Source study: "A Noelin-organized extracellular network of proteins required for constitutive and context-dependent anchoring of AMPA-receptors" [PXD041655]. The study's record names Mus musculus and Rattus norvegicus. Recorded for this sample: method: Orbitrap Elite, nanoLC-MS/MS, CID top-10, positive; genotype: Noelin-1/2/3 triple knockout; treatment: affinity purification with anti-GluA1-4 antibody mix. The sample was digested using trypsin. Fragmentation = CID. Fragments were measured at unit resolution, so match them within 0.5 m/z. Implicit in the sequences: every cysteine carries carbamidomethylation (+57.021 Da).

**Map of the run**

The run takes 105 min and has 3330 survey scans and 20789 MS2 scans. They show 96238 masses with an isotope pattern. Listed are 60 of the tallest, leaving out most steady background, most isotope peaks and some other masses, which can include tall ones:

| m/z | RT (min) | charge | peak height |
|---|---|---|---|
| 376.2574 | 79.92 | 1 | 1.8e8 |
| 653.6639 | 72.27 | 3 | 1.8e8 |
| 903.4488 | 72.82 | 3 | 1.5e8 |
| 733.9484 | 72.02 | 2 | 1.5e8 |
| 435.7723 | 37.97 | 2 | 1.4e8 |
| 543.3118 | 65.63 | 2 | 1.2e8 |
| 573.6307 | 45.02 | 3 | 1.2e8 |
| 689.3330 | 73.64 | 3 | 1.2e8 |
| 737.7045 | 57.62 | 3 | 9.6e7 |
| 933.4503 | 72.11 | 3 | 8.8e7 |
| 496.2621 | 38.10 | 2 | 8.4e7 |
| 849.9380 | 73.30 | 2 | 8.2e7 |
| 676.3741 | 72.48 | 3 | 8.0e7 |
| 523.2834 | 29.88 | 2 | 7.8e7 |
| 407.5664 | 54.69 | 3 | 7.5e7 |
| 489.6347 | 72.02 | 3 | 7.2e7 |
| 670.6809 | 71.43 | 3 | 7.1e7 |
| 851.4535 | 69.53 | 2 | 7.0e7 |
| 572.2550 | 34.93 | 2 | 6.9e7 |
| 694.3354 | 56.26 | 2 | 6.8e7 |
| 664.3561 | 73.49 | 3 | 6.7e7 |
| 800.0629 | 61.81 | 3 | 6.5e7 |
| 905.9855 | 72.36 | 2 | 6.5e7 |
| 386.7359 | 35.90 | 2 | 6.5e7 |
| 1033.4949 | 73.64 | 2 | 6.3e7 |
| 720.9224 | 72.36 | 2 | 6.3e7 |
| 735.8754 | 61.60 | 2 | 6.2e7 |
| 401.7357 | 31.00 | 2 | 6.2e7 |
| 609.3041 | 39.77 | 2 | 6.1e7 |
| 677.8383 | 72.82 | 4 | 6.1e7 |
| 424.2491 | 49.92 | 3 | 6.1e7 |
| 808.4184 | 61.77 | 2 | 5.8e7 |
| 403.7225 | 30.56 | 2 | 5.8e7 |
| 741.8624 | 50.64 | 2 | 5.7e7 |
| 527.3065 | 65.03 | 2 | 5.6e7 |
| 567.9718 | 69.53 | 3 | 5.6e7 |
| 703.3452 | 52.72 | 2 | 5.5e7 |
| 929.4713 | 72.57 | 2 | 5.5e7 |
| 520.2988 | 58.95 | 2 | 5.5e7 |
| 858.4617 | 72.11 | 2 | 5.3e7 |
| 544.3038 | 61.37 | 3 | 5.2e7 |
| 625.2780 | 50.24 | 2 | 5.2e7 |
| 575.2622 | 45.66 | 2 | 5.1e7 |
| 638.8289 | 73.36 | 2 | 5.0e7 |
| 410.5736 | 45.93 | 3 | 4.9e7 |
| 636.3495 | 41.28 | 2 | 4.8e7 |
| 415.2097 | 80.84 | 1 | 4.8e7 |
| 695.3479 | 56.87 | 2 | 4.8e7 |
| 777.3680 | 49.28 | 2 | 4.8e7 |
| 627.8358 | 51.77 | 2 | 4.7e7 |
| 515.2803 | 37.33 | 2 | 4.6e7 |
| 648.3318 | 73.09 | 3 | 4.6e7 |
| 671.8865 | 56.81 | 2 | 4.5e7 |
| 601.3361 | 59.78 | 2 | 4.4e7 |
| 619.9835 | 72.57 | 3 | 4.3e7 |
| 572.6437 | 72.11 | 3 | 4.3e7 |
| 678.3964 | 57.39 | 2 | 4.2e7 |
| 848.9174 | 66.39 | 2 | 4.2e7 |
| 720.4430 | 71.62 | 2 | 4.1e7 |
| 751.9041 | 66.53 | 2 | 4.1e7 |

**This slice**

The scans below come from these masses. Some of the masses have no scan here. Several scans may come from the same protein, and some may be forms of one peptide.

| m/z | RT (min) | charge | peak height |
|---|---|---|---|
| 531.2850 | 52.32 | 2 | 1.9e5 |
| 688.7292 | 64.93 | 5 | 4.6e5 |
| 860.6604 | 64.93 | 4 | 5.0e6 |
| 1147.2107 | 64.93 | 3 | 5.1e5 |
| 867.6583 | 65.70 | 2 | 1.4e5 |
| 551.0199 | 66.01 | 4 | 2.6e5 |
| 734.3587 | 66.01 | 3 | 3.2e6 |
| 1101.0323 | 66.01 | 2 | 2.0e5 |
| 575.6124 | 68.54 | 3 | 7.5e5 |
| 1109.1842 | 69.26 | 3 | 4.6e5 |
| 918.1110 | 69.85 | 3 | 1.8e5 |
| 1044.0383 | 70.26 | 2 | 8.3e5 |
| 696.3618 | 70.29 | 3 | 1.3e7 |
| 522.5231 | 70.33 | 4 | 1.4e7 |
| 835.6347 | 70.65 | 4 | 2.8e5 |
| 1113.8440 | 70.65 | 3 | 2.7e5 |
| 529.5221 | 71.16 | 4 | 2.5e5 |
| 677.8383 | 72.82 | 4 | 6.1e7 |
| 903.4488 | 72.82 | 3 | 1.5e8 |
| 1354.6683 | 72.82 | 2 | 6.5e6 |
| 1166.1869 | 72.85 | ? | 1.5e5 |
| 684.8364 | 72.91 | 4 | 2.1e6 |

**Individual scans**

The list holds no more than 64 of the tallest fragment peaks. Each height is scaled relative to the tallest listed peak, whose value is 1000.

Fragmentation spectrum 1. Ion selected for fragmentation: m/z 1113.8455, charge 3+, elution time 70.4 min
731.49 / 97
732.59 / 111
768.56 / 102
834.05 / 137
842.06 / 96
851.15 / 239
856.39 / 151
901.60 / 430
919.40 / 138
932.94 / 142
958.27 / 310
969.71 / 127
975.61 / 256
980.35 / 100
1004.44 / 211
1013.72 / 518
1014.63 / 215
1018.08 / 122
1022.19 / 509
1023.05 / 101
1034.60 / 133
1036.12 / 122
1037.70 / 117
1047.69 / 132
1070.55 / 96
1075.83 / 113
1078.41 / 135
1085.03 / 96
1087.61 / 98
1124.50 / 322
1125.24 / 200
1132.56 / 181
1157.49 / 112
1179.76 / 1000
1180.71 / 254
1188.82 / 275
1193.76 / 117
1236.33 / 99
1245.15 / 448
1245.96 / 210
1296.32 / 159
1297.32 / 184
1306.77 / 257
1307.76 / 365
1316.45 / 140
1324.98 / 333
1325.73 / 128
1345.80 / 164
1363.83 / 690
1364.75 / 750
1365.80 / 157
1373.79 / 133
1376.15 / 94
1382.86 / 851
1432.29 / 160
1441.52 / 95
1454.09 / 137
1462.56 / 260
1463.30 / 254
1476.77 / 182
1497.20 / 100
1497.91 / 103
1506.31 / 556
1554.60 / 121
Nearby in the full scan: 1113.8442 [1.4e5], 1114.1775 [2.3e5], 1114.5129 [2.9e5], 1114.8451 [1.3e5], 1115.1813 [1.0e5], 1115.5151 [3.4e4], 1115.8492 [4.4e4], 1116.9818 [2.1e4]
Peak labels:
731.49  y7
1034.60  y10
1306.77  y14
1363.83  y15
1476.77  y16
851.15  y18²⁺
901.60  y19²⁺
958.27  y20²⁺
1022.19  y21²⁺
1124.50  y23²⁺
1324.98  y26²⁺
1462.56  y28²⁺
1004.44  y29³⁺
1125.24  b21²⁺
1345.80  y15-H2O
1132.56  b10-H2O
Possible identities:
1. EAESCDCLQGFQLTHSLGGGTGS[Formyl]GMGTLLISK | 0.35
Protein: Tubulin beta-4B chain (Tubb4b, P68372) (or a close relative), if the peptide is right

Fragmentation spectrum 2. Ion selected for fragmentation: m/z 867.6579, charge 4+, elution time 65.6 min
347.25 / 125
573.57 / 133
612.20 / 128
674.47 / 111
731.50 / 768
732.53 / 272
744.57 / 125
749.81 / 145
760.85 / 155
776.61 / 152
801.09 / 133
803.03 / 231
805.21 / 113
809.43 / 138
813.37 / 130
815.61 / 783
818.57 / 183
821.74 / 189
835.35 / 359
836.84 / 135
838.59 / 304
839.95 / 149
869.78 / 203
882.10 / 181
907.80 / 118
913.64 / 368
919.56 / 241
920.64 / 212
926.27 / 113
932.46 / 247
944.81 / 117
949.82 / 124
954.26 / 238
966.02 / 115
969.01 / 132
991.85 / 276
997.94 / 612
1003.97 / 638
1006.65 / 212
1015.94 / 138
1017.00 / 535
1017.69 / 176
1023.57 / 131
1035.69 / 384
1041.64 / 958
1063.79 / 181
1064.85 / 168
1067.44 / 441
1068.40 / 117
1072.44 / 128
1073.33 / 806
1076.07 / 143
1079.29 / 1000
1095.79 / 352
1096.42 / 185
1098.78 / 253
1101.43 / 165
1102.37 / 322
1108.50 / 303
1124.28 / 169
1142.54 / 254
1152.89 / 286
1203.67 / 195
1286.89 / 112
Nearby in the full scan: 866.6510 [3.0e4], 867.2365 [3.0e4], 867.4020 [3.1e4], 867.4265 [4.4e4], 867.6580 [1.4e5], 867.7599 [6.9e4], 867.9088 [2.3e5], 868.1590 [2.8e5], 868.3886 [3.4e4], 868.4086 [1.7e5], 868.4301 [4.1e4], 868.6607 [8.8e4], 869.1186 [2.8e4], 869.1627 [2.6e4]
Peak labels:
347.25  y3
573.57  y5
674.47  y6
731.50  y7
919.56  y9
1006.65  y10
836.84  y18²⁺
1067.44  b18²⁺
1152.89  b21²⁺
966.02  b28³⁺
749.81  b20³⁺ or y23³⁺
1095.79  y22²⁺ or b19²⁺
1124.28  y23²⁺ or b20²⁺
732.53  y7 isotope
Possible identities:
1. KEAESCDCLQGFQLT[Formyl]HSLGGGTGSGMGTLLISK | 0.10
2. KEAES[Formyl]CDCLQGFQLTHSLGGGTGSGMGTLLISK | 0.10
3. [Formyl]-KEAESCDCLQGFQLTHSLGGGTGSGMGTLLISK | 0.10
Protein: Tubulin beta-4B chain (Tubb4b, P68372) (or a close relative), if the peptide is right

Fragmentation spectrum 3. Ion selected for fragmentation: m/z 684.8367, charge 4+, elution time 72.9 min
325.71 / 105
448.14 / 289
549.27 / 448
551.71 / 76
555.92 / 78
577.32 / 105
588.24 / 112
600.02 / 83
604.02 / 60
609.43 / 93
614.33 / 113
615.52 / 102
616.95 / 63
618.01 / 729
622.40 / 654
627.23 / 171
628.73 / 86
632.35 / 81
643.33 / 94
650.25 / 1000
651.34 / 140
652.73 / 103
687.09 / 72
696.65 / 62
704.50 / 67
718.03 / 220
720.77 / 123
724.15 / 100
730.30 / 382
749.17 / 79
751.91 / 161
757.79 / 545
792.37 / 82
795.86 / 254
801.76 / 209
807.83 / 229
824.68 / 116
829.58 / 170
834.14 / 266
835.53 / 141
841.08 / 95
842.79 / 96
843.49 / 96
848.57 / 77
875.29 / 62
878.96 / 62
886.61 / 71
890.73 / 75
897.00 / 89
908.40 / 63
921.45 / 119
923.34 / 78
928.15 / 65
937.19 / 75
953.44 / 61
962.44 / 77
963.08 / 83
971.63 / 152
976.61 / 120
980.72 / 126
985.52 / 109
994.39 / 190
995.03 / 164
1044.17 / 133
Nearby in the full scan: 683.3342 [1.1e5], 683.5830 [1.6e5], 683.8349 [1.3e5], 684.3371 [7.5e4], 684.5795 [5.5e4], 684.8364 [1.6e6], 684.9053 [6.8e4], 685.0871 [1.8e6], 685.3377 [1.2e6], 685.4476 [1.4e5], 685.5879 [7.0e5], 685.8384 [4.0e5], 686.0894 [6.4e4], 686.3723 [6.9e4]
Peak labels:
448.14  y3
549.27  y4
650.25  y5
325.71  y5²⁺
749.17  y6
921.45  y8
577.32  y10²⁺
875.29  y24³⁺
962.44  b9
792.37  b15²⁺
842.79  b16²⁺
908.40  b17²⁺
994.39  b19²⁺
1044.17  b20²⁺
632.35  y5-H2O
878.96  y16-H2O²⁺
704.50  b13-H2O²⁺
985.52  b19-H2O²⁺
651.34  y5 isotope
Possible identities:
1. LTTPTYGDLNHLVSATMS[Formyl]GVTTCLR | 0.75
Protein: Tubulin beta-4B chain (Tubb4b, P68372) (or a close relative), if the peptide is right

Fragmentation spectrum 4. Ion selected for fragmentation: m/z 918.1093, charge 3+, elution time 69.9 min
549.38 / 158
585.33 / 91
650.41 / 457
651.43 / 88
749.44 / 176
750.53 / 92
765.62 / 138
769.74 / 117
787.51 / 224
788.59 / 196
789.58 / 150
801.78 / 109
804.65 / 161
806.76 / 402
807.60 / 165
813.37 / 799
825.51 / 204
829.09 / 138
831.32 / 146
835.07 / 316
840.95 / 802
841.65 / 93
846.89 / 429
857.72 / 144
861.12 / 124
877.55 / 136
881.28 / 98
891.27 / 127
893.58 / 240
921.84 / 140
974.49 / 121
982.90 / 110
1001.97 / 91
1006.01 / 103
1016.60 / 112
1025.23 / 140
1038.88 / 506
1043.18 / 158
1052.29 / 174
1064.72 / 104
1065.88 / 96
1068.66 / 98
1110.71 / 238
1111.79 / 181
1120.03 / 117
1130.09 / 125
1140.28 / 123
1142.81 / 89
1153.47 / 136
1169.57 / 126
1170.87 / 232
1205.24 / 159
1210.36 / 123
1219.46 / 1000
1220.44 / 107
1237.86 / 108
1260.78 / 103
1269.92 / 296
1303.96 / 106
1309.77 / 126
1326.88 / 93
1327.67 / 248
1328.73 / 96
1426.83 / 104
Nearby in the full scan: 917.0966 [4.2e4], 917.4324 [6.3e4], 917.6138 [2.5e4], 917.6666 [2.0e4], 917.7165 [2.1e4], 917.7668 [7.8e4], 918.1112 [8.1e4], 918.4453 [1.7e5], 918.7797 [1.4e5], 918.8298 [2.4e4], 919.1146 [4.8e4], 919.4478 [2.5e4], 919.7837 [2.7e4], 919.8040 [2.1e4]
Peak labels:
549.38  y4
650.41  y5
749.44  y6
1068.66  y9
1169.57  y10
585.33  y10²⁺
1327.67  y12
1426.83  y13
1038.88  y19²⁺
1120.03  y20²⁺
1170.87  y21²⁺
1219.46  y22²⁺
813.37  y22³⁺
1269.92  y23²⁺
846.89  y23³⁺
1052.29  b20²⁺
1153.47  b22²⁺
1043.18  b20-H2O²⁺
651.43  y5 isotope
750.53  y6 isotope
1328.73  y12 isotope
Possible identities:
1. LTTPTYGDLNHLVSATM[Oxidation]S[Formyl]GVTTCLR | 0.65
2. LTTPTYGDLNHLVSAT[Formyl]M[Oxidation]SGVTTCLR | 0.20
Protein: Tubulin beta-4B chain (Tubb4b, P68372) (or a close relative)

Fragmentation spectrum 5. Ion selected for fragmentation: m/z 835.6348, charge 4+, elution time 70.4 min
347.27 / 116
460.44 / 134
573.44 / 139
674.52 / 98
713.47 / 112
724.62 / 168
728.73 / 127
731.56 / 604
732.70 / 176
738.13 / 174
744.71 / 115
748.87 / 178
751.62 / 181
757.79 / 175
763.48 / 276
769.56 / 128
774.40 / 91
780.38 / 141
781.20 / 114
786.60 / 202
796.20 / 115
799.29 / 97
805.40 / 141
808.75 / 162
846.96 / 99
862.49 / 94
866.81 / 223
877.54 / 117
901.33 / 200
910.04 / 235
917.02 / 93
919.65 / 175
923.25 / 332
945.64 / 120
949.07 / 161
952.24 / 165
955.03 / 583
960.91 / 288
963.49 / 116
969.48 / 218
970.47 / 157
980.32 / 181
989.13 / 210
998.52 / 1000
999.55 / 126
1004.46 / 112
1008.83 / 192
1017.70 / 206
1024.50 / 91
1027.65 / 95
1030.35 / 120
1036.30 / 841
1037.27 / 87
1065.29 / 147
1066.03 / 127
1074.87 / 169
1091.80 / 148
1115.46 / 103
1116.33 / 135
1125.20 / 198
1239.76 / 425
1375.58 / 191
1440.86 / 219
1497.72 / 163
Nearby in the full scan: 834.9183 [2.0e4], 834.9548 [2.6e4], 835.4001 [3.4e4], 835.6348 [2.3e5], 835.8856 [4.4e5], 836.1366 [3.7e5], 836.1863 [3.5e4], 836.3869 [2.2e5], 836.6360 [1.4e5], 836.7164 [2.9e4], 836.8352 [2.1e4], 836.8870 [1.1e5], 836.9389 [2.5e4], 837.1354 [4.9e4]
Peak labels:
347.27  y3
573.44  y5
674.52  y6
731.56  y7
862.49  y8
919.65  y9
1091.80  y11
1004.46  y29³⁺
989.13  b17²⁺
1017.70  b18²⁺
1074.87  b20²⁺
1125.20  b21²⁺
1239.76  b24²⁺
1440.86  b28²⁺
460.44  y4 or y9²⁺
713.47  y7-H2O or b12²⁺
923.25  b16-H2O²⁺ or b27³⁺
732.70  y7 isotope
Possible identities:
1. EAESCDCLQGFQLTHSLGGGTGS[Formyl]GMGTLLISK | 0.30
Protein: Tubulin beta-4B chain (Tubb4b, P68372) (or a close relative), if the peptide is right

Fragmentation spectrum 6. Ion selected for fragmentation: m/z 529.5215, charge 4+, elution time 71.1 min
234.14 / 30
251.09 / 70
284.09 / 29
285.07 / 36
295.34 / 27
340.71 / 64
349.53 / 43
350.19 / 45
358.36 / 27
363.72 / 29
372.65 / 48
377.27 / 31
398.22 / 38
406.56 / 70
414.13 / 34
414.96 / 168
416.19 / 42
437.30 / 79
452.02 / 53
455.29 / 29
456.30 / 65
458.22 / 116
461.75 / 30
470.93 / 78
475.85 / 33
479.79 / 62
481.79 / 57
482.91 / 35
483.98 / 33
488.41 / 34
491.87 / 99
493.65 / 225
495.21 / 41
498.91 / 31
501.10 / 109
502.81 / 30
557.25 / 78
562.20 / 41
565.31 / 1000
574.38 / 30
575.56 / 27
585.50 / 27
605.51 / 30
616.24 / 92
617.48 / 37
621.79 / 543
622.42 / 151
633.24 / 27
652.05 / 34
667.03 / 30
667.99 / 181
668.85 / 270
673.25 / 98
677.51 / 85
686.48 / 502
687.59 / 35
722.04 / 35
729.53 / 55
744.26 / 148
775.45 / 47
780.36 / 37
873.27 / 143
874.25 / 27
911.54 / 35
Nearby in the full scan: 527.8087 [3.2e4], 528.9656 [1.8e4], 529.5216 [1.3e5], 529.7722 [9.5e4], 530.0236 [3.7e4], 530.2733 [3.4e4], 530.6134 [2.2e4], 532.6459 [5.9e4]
Peak labels:
565.31  y10²⁺
621.79  y11²⁺
686.48  y12²⁺
673.25  b6
744.26  b7
873.27  b8
493.65  b9²⁺
414.96  y7²⁺ or y11³⁺
458.22  y8²⁺ or y12³⁺
616.24  y5 or b5
677.51  y12-H2O²⁺ or y18³⁺
874.25  b8 isotope
Possible identities:
1. [Formyl]-GHYTEGAELVDSVLDVVRK | 0.45
2. GHYT[Formyl]EGAELVDSVLDVVRK | 0.35
Protein: Tubulin beta-4B chain (Tubb4b, P68372) (or a close relative)

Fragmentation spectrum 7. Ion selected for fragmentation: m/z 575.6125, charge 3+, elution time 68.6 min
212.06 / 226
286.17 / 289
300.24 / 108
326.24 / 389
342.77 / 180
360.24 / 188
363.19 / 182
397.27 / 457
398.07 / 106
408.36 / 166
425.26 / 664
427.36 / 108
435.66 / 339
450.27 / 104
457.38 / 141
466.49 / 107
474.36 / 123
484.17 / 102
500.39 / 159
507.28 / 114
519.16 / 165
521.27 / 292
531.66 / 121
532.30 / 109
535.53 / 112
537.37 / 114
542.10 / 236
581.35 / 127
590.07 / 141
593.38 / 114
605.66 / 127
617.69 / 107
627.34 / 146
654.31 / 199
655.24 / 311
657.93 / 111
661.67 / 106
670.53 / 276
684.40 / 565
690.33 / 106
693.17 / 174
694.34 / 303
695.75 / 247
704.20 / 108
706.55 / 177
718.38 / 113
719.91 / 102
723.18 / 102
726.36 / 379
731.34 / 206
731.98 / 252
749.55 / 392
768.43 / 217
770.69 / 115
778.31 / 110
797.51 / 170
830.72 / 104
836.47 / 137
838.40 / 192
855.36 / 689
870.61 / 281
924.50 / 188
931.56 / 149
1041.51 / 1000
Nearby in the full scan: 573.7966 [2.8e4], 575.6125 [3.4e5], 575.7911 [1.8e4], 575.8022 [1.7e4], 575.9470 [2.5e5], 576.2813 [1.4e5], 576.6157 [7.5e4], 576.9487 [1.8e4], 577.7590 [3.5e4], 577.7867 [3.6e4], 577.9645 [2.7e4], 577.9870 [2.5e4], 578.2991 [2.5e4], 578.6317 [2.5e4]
Peak labels:
360.24  y3
474.36  y4
684.40  y6
342.77  y6²⁺
870.61  y7
435.66  y7²⁺
500.39  y8²⁺
627.34  b5
726.36  b6
855.36  b7
1041.51  b8
521.27  b8²⁺
212.06  b2-H2O
Possible identities:
1. [Formyl]-NSSYFVEWIPNNVK | 0.55
2. NS[Formyl]SYFVEWIPNNVK | 0.25
3. NSS[Formyl]YFVEWIPNNVK | 0.10
Protein: Tubulin beta-4B chain (Tubb4b, P68372) (or a close relative)

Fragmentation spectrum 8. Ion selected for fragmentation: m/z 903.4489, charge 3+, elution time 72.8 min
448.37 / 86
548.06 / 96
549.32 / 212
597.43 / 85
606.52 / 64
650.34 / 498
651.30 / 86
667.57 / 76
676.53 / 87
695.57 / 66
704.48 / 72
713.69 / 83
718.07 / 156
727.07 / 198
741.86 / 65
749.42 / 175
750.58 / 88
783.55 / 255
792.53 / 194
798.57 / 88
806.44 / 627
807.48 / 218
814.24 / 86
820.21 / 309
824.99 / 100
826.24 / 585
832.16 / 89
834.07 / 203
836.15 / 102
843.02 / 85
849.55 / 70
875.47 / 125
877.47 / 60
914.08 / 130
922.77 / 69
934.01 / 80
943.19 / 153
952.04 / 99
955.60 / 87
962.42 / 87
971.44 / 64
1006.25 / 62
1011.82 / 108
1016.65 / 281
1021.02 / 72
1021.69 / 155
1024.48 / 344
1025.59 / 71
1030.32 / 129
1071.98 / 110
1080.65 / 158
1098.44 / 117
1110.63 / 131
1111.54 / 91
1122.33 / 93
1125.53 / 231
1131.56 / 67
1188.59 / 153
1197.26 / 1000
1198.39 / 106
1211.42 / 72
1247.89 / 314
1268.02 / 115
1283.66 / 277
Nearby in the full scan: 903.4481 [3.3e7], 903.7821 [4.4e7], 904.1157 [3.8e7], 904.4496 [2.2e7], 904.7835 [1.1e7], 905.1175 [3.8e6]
Peak labels:
448.37  y3
549.32  y4
650.34  y5
749.42  y6
806.44  y7
1024.48  y9
1125.53  y10
1283.66  y12
1016.65  y19²⁺
1197.26  y22²⁺
1247.89  y23²⁺
849.55  b8
962.42  b9
713.69  b13²⁺
792.53  b15²⁺
843.02  b16²⁺
952.04  b18²⁺
1030.32  b20²⁺
1080.65  b21²⁺
1131.56  b22²⁺
1211.42  b23²⁺
875.47  y8-H2O
704.48  b13-H2O²⁺
783.55  b15-H2O²⁺
834.07  b16-H2O²⁺
943.19  b18-H2O²⁺
971.44  b19-H2O²⁺
1021.02  b20-H2O²⁺
651.30  y5 isotope
750.58  y6 isotope
807.48  y7 isotope
1025.59  y9 isotope
Possible identities:
1. LTTPTYGDLNHLVSATMSGVTTCLR | 0.99
Protein: Tubulin beta-4B chain (Tubb4b, P68372) (or a close relative)

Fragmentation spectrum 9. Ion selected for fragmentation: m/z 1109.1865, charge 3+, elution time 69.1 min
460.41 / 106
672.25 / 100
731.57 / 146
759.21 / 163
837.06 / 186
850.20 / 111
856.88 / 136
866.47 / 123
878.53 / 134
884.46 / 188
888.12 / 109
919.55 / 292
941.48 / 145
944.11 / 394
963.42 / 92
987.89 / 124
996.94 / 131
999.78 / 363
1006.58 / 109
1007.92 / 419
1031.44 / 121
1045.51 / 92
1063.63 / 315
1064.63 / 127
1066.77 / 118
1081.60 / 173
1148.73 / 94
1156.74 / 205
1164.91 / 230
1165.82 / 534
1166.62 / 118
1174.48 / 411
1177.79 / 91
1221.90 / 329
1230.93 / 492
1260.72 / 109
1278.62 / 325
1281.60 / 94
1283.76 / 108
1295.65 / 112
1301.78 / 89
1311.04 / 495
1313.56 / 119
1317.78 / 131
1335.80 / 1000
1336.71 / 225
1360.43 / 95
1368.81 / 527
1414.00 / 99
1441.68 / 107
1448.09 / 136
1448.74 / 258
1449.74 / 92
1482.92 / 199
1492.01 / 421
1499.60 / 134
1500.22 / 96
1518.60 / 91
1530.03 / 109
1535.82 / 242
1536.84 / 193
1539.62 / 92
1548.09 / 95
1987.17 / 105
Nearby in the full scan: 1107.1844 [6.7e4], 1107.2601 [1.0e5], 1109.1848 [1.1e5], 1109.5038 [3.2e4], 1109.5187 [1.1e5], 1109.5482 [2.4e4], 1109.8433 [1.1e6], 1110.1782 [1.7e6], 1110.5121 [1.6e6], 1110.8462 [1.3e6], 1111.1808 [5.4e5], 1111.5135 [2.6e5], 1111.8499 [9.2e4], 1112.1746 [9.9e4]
Peak labels:
460.41  y4
731.57  y7
919.55  y9
1006.58  y10
1063.63  y11
1221.90  y13
1278.62  y14
1335.80  y15
1448.74  y16
1535.82  y17
837.06  y18²⁺
944.11  y20²⁺
1007.92  y21²⁺
1174.48  y24²⁺
1230.93  y25²⁺
1311.04  y26²⁺
1448.09  y28²⁺
1492.01  y29²⁺
866.47  b7
1045.51  y11-H2O
1260.72  y14-H2O
878.53  y19-H2O²⁺
1301.78  y26-H2O²⁺
1482.92  y29-H2O²⁺
1081.60  b20²⁺ or y22²⁺
1317.78  b26-H2O²⁺ or y15-H2O
1064.63  y11 isotope
1336.71  y15 isotope
1449.74  y16 isotope
1536.84  y17 isotope
Possible identities:
1. E[Methyl]AESCDCLQGFQLTHSLGGGTGSGMGTLLISK | 0.45
2. EAE[Methyl]SCDCLQGFQLTHSLGGGTGSGMGTLLISK | 0.45
Protein: Tubulin beta-4B chain (Tubb4b, P68372) (or a close relative)

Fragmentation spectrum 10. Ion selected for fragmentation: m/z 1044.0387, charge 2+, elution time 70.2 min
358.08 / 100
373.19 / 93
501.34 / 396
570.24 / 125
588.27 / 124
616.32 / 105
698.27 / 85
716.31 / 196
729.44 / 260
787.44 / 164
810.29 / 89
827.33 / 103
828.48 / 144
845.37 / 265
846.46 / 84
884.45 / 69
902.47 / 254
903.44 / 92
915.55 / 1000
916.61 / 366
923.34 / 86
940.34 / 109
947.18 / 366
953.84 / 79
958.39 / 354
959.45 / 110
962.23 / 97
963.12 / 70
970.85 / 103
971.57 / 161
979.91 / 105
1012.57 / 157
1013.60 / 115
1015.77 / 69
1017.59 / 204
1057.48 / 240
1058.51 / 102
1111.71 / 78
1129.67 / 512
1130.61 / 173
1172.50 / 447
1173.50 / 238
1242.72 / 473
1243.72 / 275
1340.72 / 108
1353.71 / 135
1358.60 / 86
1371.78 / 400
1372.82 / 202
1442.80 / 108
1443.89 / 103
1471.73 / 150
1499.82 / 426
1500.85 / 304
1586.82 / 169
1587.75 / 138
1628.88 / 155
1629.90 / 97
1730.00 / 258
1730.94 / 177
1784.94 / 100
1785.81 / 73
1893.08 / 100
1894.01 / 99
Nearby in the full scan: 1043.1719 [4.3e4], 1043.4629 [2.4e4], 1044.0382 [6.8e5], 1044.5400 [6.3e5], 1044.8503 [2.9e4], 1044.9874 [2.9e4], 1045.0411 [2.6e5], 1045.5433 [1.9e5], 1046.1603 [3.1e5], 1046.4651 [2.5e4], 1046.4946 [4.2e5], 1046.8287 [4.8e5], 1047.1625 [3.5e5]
Peak labels:
501.34  y4
616.32  y5
729.44  y6
828.48  y7
915.55  y8
1129.67  y10
1242.72  y11
1371.78  y12
1442.80  y13
1499.82  y14
1628.88  y15
1730.00  y16
1893.08  y17
947.18  y17²⁺
1015.77  y18²⁺
358.08  b3
588.27  b5
716.31  b7
845.37  b8
958.39  b9
1057.48  b10
1172.50  b11
1358.60  b13
1471.73  b14
1586.82  b15
1784.94  b17
1012.57  y9-H2O
1111.71  y10-H2O
1353.71  y12-H2O
570.24  b5-H2O
698.27  b7-H2O
827.33  b8-H2O
940.34  b9-H2O
846.46  b8 isotope
916.61  y8 isotope
959.45  b9 isotope
1058.51  b10 isotope
1130.61  y10 isotope
1173.50  b11 isotope
1243.72  y11 isotope
1372.82  y12 isotope
1443.89  y13 isotope
1500.85  y14 isotope
1587.75  b15 isotope
1629.90  y15 isotope
1730.94  y16 isotope
1785.81  b17 isotope
1894.01  y17 isotope
Possible identities:
1. GHYTEGAELVDSVLDVVRK | 0.99
Protein: Tubulin beta-4B chain (Tubb4b, P68372) (or a close relative)

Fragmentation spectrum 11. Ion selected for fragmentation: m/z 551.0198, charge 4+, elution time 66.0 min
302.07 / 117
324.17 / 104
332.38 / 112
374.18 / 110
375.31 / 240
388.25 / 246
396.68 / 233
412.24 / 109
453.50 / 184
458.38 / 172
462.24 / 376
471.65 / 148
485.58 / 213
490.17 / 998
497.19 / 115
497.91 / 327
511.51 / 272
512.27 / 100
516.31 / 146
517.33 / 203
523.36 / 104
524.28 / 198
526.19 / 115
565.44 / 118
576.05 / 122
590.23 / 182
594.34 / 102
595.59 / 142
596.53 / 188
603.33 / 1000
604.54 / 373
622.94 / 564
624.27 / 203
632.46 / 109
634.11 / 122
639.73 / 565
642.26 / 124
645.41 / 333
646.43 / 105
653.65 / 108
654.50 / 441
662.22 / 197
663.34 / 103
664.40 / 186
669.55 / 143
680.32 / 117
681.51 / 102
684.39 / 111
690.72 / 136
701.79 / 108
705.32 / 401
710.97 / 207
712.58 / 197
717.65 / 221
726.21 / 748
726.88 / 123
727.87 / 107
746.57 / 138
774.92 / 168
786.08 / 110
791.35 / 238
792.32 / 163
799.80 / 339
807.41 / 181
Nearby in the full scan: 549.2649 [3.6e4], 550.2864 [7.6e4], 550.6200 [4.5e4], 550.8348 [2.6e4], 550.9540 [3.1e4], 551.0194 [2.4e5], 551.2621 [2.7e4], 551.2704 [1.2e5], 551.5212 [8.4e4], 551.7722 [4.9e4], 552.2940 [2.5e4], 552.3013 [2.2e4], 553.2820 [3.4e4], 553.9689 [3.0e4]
Peak labels:
375.31  y3
490.17  y4
603.33  y5
807.41  y7
590.23  y10²⁺
639.73  y11²⁺
705.32  y12²⁺
664.40  b6
462.24  b8²⁺
726.21  b13²⁺
799.80  b14²⁺
Possible identities:
1. LHDINAQMVEDQGFLDSLR | 0.99
Protein: AP-2 complex subunit beta (Ap2b1, Q9DBG3)

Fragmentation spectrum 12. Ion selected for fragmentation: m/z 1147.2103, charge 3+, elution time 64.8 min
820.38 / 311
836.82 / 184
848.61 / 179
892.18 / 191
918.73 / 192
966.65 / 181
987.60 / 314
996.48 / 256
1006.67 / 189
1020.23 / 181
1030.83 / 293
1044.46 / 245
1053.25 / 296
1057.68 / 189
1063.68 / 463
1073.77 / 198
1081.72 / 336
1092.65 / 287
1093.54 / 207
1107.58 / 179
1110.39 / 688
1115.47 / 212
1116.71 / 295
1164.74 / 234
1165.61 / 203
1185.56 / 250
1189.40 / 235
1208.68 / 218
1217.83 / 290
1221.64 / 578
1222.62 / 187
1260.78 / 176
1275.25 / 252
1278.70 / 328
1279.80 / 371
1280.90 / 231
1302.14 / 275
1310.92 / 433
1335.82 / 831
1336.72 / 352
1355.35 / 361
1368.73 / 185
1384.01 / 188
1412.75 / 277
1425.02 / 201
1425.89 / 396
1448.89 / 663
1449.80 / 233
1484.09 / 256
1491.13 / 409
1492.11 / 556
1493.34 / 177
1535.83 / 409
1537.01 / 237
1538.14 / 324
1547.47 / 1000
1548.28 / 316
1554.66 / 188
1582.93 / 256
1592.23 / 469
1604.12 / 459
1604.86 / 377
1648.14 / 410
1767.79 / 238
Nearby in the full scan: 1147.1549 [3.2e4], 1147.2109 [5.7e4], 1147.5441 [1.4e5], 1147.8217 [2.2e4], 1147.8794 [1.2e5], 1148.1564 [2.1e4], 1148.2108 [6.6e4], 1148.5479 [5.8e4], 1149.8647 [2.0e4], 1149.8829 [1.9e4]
Peak labels:
1006.67  y10
1063.68  y11
1164.74  y12
1335.82  y15
1448.89  y16
1535.83  y17
1310.92  y26²⁺
1492.11  y29²⁺
1592.23  y31²⁺
820.38  b7
1767.79  b15
996.48  b17²⁺
1053.25  b18²⁺
1189.40  b22²⁺
1217.83  b23²⁺
1355.35  b26²⁺
1384.01  b27²⁺
1491.13  b29²⁺
1547.47  b30²⁺
1604.12  b31²⁺
1208.68  b23-H2O²⁺
1081.72  y22²⁺ or b19²⁺
1110.39  y23²⁺ or b20²⁺
1221.64  y13 or b10
1278.70  y14 or b11
1165.61  y12 isotope
1336.72  y15 isotope
1449.80  y16 isotope
1537.01  y17 isotope
Possible identities:
1. KEAESCDCLQGFQLTHSLGGGTGSGMGTLLISK | 0.99
Protein: Tubulin beta-4B chain (Tubb4b, P68372) (or a close relative)

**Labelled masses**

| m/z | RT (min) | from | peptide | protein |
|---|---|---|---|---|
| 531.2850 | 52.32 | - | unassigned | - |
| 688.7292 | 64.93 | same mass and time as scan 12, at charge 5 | KEAESCDCLQGFQLTHSLGGGTGSGMGTLLISK | Tubb4b (or a close relative) |
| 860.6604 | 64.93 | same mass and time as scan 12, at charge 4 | KEAESCDCLQGFQLTHSLGGGTGSGMGTLLISK | Tubb4b (or a close relative) |
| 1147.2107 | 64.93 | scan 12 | KEAESCDCLQGFQLTHSLGGGTGSGMGTLLISK | Tubb4b (or a close relative) |
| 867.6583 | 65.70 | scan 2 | KEAESCDCLQGFQLT[Formyl]HSLGGGTGSGMGTLLISK (only a guess) | Tubb4b (or a close relative), if the peptide is right |
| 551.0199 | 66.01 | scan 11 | LHDINAQMVEDQGFLDSLR | Ap2b1 |
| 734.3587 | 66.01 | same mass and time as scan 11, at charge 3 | LHDINAQMVEDQGFLDSLR | Ap2b1 |
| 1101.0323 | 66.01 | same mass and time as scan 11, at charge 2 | LHDINAQMVEDQGFLDSLR | Ap2b1 |
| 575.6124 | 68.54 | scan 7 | [Formyl]-NSSYFVEWIPNNVK (site uncertain) | Tubb4b (or a close relative) |
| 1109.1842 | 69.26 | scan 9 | E[Methyl]AESCDCLQGFQLTHSLGGGTGSGMGTLLISK (site uncertain) | Tubb4b (or a close relative) |
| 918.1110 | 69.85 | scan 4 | LTTPTYGDLNHLVSATM[Oxidation]S[Formyl]GVTTCLR (site uncertain) | Tubb4b (or a close relative) |
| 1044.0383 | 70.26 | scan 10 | GHYTEGAELVDSVLDVVRK | Tubb4b (or a close relative) |
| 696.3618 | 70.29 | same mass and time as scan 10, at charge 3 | GHYTEGAELVDSVLDVVRK | Tubb4b (or a close relative) |
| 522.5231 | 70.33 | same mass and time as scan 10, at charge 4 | GHYTEGAELVDSVLDVVRK | Tubb4b (or a close relative) |
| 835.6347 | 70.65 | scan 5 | EAESCDCLQGFQLTHSLGGGTGS[Formyl]GMGTLLISK (only a guess) | Tubb4b (or a close relative), if the peptide is right |
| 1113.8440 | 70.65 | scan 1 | EAESCDCLQGFQLTHSLGGGTGS[Formyl]GMGTLLISK (only a guess) | Tubb4b (or a close relative), if the peptide is right |
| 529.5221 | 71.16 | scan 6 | [Formyl]-GHYTEGAELVDSVLDVVRK (site uncertain) | Tubb4b (or a close relative) |
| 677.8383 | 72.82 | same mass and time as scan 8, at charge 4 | LTTPTYGDLNHLVSATMSGVTTCLR | Tubb4b (or a close relative) |
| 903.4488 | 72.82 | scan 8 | LTTPTYGDLNHLVSATMSGVTTCLR | Tubb4b (or a close relative) |
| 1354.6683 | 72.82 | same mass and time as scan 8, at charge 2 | LTTPTYGDLNHLVSATMSGVTTCLR | Tubb4b (or a close relative) |
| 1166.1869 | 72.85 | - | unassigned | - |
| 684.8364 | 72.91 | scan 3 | LTTPTYGDLNHLVSATMS[Formyl]GVTTCLR (uncertain) | Tubb4b (or a close relative), if the peptide is right |

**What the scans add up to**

- Scans 4, 6, 7, 8, 9, 10 and 12: 5 peptides of Tubulin beta-4B chain (Tubb4b, P68372). These scans cover residues 104-154, 217-241 and 337-350 of its 445 residues. Each could also come from a close relative. Scans 1, 2, 3 and 5 may belong here too.